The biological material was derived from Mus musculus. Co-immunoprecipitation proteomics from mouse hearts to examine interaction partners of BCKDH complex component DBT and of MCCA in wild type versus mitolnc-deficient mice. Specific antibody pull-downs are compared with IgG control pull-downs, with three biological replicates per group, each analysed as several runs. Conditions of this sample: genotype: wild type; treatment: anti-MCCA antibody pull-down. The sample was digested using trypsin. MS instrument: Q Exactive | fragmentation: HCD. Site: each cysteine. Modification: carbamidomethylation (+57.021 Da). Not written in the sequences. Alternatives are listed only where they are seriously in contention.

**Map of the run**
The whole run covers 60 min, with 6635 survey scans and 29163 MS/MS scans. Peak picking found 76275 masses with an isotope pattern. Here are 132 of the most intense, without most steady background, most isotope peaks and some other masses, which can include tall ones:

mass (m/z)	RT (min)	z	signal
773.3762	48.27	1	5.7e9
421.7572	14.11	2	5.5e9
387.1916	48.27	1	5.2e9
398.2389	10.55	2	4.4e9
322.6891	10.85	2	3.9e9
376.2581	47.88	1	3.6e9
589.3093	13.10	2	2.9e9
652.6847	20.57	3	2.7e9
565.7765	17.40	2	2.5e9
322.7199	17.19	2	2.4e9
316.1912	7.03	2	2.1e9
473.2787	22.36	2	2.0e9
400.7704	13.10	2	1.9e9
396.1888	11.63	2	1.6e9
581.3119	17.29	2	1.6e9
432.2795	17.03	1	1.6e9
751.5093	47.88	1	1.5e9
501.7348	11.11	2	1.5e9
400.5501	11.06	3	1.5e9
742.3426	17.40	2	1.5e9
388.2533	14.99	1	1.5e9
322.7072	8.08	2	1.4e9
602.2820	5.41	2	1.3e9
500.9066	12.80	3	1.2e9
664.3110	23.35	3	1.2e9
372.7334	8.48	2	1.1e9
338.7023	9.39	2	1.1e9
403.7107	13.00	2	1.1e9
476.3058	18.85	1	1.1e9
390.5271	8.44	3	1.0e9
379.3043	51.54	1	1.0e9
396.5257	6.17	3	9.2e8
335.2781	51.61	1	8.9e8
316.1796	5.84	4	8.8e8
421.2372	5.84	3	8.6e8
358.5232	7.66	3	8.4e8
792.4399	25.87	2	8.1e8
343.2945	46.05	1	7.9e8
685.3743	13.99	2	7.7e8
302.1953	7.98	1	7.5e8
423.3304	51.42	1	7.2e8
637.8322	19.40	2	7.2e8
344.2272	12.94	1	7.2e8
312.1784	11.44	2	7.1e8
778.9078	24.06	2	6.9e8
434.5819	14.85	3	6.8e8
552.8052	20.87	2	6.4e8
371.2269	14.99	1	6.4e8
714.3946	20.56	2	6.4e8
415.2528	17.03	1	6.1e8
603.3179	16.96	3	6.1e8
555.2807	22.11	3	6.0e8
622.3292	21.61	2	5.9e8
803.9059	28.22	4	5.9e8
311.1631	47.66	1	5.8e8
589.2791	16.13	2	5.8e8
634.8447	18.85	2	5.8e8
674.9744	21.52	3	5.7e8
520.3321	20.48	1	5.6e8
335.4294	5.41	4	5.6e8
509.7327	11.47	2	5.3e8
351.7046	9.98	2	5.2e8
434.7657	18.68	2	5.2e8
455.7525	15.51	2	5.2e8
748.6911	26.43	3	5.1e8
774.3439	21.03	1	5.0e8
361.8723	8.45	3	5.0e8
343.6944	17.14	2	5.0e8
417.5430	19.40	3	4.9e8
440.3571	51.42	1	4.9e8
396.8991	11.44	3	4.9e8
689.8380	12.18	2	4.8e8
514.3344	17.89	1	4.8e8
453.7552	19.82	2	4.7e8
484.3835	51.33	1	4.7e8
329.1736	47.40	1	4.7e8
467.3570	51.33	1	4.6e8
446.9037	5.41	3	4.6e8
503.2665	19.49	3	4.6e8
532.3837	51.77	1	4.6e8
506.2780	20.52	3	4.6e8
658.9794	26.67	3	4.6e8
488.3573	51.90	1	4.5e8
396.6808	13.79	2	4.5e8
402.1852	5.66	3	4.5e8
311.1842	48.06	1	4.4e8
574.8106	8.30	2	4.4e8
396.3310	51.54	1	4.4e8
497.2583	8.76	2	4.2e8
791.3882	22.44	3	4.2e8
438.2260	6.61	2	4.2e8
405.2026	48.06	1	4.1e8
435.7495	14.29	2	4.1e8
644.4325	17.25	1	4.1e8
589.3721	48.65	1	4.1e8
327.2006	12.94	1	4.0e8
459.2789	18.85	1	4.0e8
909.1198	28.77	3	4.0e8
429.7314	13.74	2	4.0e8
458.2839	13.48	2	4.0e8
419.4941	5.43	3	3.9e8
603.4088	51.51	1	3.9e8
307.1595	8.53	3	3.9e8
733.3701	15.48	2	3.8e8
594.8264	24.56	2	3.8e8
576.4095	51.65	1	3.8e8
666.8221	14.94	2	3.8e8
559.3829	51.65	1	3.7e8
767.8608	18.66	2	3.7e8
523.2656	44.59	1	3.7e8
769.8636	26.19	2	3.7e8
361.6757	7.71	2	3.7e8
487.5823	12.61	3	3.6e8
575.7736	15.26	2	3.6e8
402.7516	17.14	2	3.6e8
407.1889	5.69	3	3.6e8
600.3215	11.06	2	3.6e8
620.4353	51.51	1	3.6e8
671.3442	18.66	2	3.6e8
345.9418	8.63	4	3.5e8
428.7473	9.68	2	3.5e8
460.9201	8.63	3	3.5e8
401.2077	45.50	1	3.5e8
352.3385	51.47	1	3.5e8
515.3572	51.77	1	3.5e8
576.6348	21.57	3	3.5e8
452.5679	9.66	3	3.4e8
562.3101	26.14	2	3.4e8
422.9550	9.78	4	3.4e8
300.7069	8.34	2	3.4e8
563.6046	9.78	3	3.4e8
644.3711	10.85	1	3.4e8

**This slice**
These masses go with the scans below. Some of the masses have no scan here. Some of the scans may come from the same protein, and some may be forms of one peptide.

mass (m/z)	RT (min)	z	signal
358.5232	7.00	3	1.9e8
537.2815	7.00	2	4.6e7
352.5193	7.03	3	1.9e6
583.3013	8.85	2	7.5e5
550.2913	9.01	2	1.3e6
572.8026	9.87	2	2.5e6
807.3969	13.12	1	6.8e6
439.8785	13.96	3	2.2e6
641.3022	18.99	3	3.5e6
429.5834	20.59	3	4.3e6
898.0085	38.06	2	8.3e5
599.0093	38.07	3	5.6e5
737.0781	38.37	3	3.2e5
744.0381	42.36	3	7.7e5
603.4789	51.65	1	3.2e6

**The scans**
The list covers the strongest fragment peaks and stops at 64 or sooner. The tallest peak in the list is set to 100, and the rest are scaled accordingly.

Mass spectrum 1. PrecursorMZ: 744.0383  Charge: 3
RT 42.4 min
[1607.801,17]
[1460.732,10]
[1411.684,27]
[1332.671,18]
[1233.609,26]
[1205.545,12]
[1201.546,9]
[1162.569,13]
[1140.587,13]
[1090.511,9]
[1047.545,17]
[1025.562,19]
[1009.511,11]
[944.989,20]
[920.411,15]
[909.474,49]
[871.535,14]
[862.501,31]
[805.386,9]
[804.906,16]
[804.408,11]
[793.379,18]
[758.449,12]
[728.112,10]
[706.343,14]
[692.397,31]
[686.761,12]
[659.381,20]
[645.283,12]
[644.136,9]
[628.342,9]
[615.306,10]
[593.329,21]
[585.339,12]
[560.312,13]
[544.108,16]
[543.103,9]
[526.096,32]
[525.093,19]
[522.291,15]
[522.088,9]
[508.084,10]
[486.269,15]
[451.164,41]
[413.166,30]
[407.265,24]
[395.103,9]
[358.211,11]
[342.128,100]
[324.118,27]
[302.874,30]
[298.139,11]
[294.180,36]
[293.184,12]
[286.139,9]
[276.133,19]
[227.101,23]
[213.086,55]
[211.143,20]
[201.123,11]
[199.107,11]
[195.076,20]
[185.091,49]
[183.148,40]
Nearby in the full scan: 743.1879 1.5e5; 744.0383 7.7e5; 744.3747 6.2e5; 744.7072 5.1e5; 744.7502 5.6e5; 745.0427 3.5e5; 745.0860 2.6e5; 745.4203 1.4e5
Candidates:
- DPEAPIFQVADYGIVADLFK plus a sodium ion in place of a proton (+21.982 Da), site not determined [good, 90%]
Labelled peaks: 183.148 internal-PI-CO; 185.091 a2; 195.076 b2-H2O; 199.107 internal-PE-CO; 211.143 internal-PI; 213.086 b2; 227.101 internal-PE; 276.133 internal-FQ; 286.139 internal-VAD; 294.180 y2; 298.139 internal-PEA; 324.118 b3-H2O; 342.128 b3; 358.211 internal-PIF; 407.265 y3; 413.166 b4; 486.269 internal-PIFQ; 522.291 y4; 585.339 internal-PIFQV; 593.329 y5; 692.397 y6; 804.408 y14^2; 804.906 y14^2 iso1; 862.501 y8; 909.474 y16^2; 944.989 y17^2; 1009.511 y18^2; 1025.562 y9; 1162.569 y10; 1205.545 b11; 1233.609 y11; 1332.671 y12; 1460.732 y13; 1607.801 y14

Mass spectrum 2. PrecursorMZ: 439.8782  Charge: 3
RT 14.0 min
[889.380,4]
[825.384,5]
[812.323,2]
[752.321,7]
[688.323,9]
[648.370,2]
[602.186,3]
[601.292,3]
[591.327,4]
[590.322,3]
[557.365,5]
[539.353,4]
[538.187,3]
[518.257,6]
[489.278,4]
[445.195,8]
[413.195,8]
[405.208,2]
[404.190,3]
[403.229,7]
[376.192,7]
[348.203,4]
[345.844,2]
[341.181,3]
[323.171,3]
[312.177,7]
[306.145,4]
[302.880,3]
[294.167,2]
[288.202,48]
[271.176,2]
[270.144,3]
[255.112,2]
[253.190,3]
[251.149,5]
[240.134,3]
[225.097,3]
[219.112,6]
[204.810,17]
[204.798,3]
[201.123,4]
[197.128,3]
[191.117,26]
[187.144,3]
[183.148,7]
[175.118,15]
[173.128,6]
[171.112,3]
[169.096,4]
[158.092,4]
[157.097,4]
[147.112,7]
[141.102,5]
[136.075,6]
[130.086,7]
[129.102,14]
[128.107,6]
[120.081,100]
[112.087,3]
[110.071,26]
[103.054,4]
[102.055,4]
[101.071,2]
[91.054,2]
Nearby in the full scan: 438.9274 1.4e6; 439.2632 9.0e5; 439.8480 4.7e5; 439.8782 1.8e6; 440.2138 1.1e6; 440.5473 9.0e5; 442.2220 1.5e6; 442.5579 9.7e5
Candidates:
- FAPLHSM(ox)N(deam)DLR [firm, 99%]
Labelled peaks: 110.071 immonium H; 112.087 immonium R-NH3; 120.081 immonium F; 141.102 internal-AP-CO; 158.092 y1-NH3; 169.096 internal-AP; 175.118 y1; 191.117 a2; 219.112 b2; 225.097 internal-HS; 251.149 internal-LH; 271.176 y2-NH3; 288.202 y2; 348.203 internal-PLH; 403.229 y3; 413.195 y7-CH4SO^2; 445.195 y7^2; 518.257 y4; 601.292 y5-CH4SO; 688.323 y6-CH4SO; 752.321 y6; 825.384 y7-CH4SO; 889.380 y7

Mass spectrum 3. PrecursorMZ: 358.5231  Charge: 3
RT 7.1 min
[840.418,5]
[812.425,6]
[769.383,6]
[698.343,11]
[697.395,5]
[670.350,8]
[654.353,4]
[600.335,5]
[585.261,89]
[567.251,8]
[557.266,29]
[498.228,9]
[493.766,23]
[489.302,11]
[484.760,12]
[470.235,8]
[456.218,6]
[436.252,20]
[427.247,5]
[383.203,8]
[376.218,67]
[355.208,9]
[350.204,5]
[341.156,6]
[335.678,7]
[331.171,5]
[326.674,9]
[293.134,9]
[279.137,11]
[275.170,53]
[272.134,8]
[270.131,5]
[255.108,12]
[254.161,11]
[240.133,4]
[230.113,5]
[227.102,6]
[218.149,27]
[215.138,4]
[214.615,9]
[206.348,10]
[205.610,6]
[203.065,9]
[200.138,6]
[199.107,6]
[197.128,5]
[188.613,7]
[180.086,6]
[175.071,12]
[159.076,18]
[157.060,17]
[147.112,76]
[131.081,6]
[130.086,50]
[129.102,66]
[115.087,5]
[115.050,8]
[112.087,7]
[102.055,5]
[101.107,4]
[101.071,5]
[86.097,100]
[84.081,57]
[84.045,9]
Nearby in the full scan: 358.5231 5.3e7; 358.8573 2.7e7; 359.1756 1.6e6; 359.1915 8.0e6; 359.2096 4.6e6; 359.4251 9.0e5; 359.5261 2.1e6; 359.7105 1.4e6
Candidates:
- SDRPELTGAK [firm, 99%]
Labelled peaks: 84.045 immonium E-H2O; 84.081 immonium K-NH3; 86.097 immonium L/I; 101.107 immonium K; 102.055 immonium E; 112.087 immonium R-NH3; 129.102 y1-H2O; 130.086 y1-NH3; 131.081 internal-TG-CO; 147.112 y1; 159.076 internal-TG; 175.071 a2; 180.086 b3^2; 188.613 y4^2; 197.128 internal-LT-H2O; 199.107 internal-PE-CO; 200.138 y2-H2O; 203.065 b2; 215.138 internal-LT; 218.149 y2; 227.102 internal-PE; 230.113 internal-TGA; 254.161 internal-RP; 272.134 internal-DR; 275.170 y3; 293.134 b5^2; 331.171 a3; 341.156 b3-H2O; 376.218 y4; 383.203 internal-RPE; 427.247 y8-H2O^2; 436.252 y8^2; 456.218 b4; 484.760 y9-H2O^2; 489.302 y5; 493.766 y9^2; 498.228 internal-DRPE; 557.266 a5; 567.251 b5-H2O; 585.261 b5; 600.335 y6-H2O; 670.350 a6; 698.343 b6

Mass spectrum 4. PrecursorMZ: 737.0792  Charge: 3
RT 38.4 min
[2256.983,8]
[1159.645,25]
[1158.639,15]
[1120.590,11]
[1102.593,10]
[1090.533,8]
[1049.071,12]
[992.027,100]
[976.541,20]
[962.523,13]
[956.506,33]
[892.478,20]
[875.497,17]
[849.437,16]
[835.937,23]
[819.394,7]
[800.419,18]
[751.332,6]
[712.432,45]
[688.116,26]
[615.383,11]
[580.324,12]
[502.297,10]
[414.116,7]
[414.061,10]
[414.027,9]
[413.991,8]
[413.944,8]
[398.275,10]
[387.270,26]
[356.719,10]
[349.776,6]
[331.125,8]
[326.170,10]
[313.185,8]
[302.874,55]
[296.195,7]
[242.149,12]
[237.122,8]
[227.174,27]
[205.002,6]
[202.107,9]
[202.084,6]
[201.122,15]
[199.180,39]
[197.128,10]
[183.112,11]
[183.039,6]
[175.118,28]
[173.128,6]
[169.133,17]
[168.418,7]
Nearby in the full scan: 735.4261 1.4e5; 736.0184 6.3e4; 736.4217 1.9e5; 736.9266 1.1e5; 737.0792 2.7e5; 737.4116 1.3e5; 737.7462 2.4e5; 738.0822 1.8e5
Candidates: none found

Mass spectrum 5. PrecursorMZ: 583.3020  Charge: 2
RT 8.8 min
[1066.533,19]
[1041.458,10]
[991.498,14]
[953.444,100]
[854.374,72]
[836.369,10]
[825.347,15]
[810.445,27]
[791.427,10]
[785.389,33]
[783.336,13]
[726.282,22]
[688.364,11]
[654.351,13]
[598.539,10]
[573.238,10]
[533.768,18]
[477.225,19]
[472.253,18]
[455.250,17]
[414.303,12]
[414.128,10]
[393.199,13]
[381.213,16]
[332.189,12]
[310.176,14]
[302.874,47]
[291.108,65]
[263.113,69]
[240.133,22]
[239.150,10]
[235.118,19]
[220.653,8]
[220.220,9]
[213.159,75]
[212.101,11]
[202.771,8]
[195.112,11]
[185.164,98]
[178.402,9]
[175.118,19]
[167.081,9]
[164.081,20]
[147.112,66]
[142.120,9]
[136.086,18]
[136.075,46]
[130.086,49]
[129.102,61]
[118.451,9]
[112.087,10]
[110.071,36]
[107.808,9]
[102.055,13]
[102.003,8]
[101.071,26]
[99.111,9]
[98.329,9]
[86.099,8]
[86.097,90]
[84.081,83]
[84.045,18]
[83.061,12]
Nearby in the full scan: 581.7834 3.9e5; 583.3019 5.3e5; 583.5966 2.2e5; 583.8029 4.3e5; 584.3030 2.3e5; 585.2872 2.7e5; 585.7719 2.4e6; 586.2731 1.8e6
Candidates:
- VLVAQHDAYK, carrying a sodium ion in place of a proton (+21.982 Da) at an undetermined site [good, 90%]
Labelled peaks: 84.045 immonium Q-NH3; 84.081 immonium K-NH3; 86.097 immonium L/I; 101.071 immonium Q; 110.071 immonium H; 129.102 y1-H2O; 130.086 y1-NH3; 136.075 immonium Y; 147.112 y1; 185.164 a2; 213.159 b2; 310.176 y2; 381.213 y3; 393.199 b7^2; 477.225 y8^2; 533.768 y9^2; 783.336 y6; 785.389 b7; 836.369 y7-H2O; 854.374 y7; 953.444 y8; 1066.533 y9

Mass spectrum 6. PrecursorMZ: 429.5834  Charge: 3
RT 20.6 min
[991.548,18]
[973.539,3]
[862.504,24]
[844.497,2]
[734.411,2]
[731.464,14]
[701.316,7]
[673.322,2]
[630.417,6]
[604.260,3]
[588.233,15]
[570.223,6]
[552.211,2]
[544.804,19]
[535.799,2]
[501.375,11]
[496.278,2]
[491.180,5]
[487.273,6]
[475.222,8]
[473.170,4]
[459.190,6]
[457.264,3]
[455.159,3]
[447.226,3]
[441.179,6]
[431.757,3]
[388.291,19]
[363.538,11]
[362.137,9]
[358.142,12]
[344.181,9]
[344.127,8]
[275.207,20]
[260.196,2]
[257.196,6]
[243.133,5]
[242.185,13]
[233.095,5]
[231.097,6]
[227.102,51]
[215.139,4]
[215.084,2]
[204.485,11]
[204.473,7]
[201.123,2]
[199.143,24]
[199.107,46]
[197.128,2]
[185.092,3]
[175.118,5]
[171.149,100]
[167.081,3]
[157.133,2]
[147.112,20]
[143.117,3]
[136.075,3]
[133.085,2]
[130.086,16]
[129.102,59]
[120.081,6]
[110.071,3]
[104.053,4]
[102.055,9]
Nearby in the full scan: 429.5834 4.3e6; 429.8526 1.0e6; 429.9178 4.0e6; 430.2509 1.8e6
Candidates:
- VVPEMTEILKK [firm, 99%]
Labelled peaks: 102.055 immonium E; 104.053 immonium M; 129.102 y1-H2O; 130.086 y1-NH3; 147.112 y1; 171.149 a2; 197.128 internal-VP; 199.107 internal-PE-CO; 199.143 b2; 215.084 internal-MT-H2O; 215.139 internal-EI-CO; 227.102 internal-PE; 231.097 internal-TE; 233.095 internal-MT; 242.185 internal-LK; 243.133 internal-EI; 257.196 y2-H2O; 275.207 y2; 344.127 internal-EMT-H2O; 344.181 internal-TEI; 358.142 internal-PEM; 362.137 internal-EMT; 363.538 y9^3; 388.291 y3; 431.757 y7^2; 457.264 internal-TEIL; 459.190 internal-PEMT; 475.222 internal-MTEI; 487.273 y8-H2O^2; 491.180 internal-EMTE; 496.278 y8^2; 501.375 y4; 535.799 y9-H2O^2; 544.804 y9^2; 588.233 internal-PEMTE; 630.417 y5; 701.316 internal-PEMTEI; 731.464 y6; 844.497 y7-H2O; 862.504 y7; 973.539 y8-H2O; 991.548 y8

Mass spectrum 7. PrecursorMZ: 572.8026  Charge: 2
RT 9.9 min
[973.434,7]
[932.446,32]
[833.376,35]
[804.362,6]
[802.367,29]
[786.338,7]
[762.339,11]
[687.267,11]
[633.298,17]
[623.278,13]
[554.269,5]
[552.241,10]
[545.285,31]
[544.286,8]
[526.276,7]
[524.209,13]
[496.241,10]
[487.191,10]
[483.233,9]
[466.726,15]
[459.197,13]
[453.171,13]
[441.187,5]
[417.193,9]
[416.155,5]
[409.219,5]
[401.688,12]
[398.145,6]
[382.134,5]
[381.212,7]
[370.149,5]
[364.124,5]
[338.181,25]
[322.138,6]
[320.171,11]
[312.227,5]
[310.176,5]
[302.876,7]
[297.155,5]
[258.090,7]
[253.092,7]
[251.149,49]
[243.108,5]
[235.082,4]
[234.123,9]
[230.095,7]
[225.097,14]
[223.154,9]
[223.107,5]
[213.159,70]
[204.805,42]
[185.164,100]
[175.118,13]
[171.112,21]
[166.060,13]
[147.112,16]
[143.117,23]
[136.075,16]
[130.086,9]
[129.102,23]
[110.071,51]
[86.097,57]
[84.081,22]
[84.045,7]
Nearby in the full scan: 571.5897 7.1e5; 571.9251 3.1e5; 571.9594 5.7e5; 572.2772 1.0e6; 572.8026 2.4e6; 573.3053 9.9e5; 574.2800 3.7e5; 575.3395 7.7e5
Relative to scan 5, the neutral mass is about 21.00 Da lighter. Shared peaks include that scan's b2, y1, y2 and y3. Shifted by that mass, divided by the ion's charge: scan 5's y6 to 762.339, y7 to 833.376, y8 to 932.446, y8^2 to 466.726.
Candidates:
- VLVAQ(deam)HDAYK [firm, 99%]
Labelled peaks: 84.081 immonium K-NH3; 86.097 immonium L/I; 110.071 immonium H; 129.102 y1-H2O; 130.086 y1-NH3; 136.075 immonium Y; 143.117 internal-VA-CO; 147.112 y1; 171.112 internal-VA; 185.164 a2; 213.159 b2; 225.097 internal-HD-CO; 253.092 internal-HD; 310.176 y2; 312.227 b3; 381.212 y3; 382.134 internal-Q(deam)HD; 417.193 y7^2; 453.171 internal-AQ(deam)HD; 466.726 y8^2; 487.191 internal-HDAY; 496.241 y4; 633.298 y5; 762.339 y6; 833.376 y7; 932.446 y8

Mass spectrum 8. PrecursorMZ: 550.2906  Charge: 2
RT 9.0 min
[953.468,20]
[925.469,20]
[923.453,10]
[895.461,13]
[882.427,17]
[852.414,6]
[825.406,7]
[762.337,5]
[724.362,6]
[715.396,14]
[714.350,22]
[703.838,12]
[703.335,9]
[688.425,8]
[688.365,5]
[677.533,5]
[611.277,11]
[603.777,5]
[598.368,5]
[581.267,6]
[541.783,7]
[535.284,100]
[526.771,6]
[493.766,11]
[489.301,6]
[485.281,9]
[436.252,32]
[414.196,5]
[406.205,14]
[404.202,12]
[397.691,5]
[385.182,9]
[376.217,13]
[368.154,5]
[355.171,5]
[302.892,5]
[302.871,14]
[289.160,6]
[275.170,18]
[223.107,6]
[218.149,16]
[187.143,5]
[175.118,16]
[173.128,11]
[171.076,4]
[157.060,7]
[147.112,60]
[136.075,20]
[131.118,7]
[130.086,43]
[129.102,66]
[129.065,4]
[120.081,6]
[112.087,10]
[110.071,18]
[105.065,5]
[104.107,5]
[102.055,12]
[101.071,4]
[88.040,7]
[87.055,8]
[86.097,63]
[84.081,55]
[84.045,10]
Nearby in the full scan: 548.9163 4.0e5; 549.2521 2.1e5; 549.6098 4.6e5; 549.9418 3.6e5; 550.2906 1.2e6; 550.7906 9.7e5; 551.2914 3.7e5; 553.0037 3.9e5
Relative to scan 3, the neutral mass is about 26.02 Da heavier. Shared peaks include that scan's y1, y2, y3, y4, y5, y8^2 and y9^2. Shifted by that mass: that scan's b5 to 611.277, b6 to 724.362.
Candidates:
- (+26)-SDRPELTGAK [good, 85%]
Labelled peaks: 84.045 immonium E-H2O; 84.081 immonium K-NH3; 86.097 immonium L/I; 88.040 immonium D; 102.055 immonium E; 112.087 immonium R-NH3; 129.102 y1-H2O; 130.086 y1-NH3; 147.112 y1; 218.149 y2; 275.170 y3; 368.154 b3-NH3; 376.217 y4; 385.182 b3; 404.202 b7-H2O^2; 436.252 y8^2; 489.301 y5; 493.766 y9^2; 611.277 b5; 715.396 y7; 724.362 b6; 825.406 b7; 882.427 b8; 925.469 a9; 953.468 b9

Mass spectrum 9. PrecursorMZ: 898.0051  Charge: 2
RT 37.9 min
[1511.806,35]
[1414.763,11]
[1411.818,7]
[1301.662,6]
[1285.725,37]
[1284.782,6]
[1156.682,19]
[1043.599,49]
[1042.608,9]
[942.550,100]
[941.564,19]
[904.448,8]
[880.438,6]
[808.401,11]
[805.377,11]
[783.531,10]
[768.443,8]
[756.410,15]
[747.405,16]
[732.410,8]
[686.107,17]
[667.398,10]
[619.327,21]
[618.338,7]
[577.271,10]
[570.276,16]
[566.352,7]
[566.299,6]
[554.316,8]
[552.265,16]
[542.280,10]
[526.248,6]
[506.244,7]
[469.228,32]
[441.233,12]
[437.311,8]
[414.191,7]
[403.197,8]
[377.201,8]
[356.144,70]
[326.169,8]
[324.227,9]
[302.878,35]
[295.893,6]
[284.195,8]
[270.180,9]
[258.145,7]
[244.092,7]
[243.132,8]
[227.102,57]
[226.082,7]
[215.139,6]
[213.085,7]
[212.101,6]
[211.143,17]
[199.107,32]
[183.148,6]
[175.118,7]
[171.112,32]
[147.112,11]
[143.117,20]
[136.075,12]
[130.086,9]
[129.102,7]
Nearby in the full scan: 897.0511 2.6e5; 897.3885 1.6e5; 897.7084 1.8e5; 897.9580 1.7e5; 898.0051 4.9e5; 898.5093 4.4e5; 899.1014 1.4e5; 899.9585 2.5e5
Candidates:
- GLLPEELTPLILETQ(deam)K [firm, 98%]
Labelled peaks: 129.102 y1-H2O; 130.086 y1-NH3; 143.117 a2; 147.112 y1; 171.112 b2; 183.148 internal-LP-CO; 199.107 internal-TP; 211.143 internal-LP; 215.139 internal-LT; 227.102 internal-PE; 243.132 internal-EL; 258.145 y2-H2O; 284.195 b3; 324.227 internal-LLP; 356.144 internal-PEE; 377.201 y3; 437.311 internal-PLIL; 441.233 internal-ELTP; 469.228 internal-LPEE; 506.244 y4; 566.352 internal-PLILE; 570.276 internal-PEELT; 619.327 y5; 667.398 internal-PLILET; 732.410 y6; 747.405 y13-H2O^2; 756.410 y13^2; 942.550 y8; 1043.599 y9; 1156.682 y10; 1285.725 y11; 1414.763 y12; 1511.806 y13

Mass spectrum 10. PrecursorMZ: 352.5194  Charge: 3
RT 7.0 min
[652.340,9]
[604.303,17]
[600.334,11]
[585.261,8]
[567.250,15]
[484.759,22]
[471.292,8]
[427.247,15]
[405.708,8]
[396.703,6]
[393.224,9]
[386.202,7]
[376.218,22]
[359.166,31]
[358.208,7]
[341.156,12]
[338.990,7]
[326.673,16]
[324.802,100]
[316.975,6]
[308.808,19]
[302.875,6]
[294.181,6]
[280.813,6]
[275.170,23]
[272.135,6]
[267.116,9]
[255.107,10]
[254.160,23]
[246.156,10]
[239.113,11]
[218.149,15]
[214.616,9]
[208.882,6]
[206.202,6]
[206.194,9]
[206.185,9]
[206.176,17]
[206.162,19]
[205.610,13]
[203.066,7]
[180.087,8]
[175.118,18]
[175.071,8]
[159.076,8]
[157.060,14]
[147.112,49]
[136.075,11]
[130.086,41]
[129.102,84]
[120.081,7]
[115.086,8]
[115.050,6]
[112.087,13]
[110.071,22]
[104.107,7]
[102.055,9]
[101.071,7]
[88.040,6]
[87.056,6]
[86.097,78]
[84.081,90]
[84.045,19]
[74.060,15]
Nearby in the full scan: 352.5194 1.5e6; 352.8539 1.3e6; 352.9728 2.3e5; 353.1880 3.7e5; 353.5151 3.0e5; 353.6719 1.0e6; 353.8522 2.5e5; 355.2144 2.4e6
Relative to scan 3, the neutral mass is about 18.01 Da lighter. Recurring here: scan 3's b2, b3^2, y1, y2, y3 and y4. Shifted by that mass, divided by the ion's charge: scan 3's b5 to 567.250, y8^2 to 427.247, y9^2 to 484.759.
Candidates:
- SDRPE(-h2o)LTGAK [tentative, 60%]
- SDRPELT(-h2o)GAK [speculative, 25%]
The peaks do not settle the modification site.
Labelled peaks (best match): 74.060 y1^2; 84.081 immonium K-NH3; 86.097 immonium L/I; 88.040 immonium D; 112.087 immonium R-NH3; 129.102 y1-H2O; 130.086 y1-NH3; 147.112 y1; 175.071 a2; 180.087 b3^2; 203.066 b2; 218.149 y2; 275.170 y3; 341.156 b3-H2O; 358.208 y4-H2O; 359.166 b3; 376.218 y4; 427.247 y8^2; 471.292 y5-H2O; 484.759 y9^2; 567.250 b5; 600.334 y6

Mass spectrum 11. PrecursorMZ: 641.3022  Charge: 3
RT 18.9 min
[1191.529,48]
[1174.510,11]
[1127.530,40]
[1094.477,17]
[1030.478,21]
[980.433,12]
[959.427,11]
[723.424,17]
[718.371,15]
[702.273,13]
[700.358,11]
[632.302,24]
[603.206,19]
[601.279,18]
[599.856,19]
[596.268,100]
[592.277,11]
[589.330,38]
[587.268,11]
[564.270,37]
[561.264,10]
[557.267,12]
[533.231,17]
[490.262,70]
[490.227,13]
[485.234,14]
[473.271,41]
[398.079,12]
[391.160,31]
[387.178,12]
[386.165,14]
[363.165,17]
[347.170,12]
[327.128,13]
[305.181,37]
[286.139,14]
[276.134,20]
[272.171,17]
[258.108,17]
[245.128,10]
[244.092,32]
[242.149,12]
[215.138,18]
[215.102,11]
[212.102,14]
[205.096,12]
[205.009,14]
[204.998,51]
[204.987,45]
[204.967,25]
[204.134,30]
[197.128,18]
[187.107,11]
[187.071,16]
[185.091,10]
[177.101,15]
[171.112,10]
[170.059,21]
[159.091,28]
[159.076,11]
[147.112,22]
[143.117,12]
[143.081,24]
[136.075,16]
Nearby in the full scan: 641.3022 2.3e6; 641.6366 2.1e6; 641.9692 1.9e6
Candidates:
- AAVDAGFVPNDM(ox)Q(deam)VGQTGK [firm, 98%]
Labelled peaks: 143.081 b2; 147.112 y1; 187.107 y2-NH3; 204.134 y2; 242.149 b3; 244.092 internal-DAG; 276.134 internal-AGF; 286.139 internal-AVD; 305.181 y3; 327.128 internal-PND; 391.160 internal-DAGF; 485.234 b6; 490.262 y5; 564.270 y11-CH4SO^2; 587.268 y11-H2O^2; 589.330 y6; 596.268 y11^2; 603.206 internal-PNDM(ox)Q(deam); 632.302 b7; 700.358 y7-H2O; 702.273 internal-PNDM(ox)Q(deam)V; 718.371 y7; 980.433 y9; 1030.478 y10-CH4SO; 1094.477 y10; 1127.530 y11-CH4SO; 1174.510 y11-NH3; 1191.529 y11

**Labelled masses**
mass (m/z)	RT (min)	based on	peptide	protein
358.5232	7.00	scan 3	SDRPELTGAK	Etfa
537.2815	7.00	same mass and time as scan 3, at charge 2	SDRPELTGAK	Etfa
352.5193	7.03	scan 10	SDRPE(-h2o)LTGAK (site uncertain)	Etfa
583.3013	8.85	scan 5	VLVAQHDAYK + a sodium ion in place of a proton (+21.982 Da) (site open)	Etfa
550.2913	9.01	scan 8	(+26)-SDRPELTGAK	Etfa
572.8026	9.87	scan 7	VLVAQ(deam)HDAYK	Etfa
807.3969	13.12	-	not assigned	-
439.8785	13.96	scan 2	FAPLHSM(ox)N(deam)DLR	Coq3
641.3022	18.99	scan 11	AAVDAGFVPNDM(ox)Q(deam)VGQTGK	Etfa
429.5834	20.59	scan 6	VVPEMTEILKK	Etfa
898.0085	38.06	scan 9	GLLPEELTPLILETQ(deam)K	Etfa
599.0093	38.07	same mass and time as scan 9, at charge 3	GLLPEELTPLILETQ(deam)K	Etfa
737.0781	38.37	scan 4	not assigned	-
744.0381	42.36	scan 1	DPEAPIFQVADYGIVADLFK, carrying a sodium ion in place of a proton (+21.982 Da) at an undetermined site	Etfa
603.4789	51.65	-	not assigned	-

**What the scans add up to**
- Scans 1, 3, 5, 6, 7, 8, 9, 10 and 11: 6 peptides of Electron transfer flavoprotein subunit alpha, mitochondrial (Etfa, Q99LC5). These scans cover residues 76-101, 207-216, 250-268 and 302-332 of its 333 residues.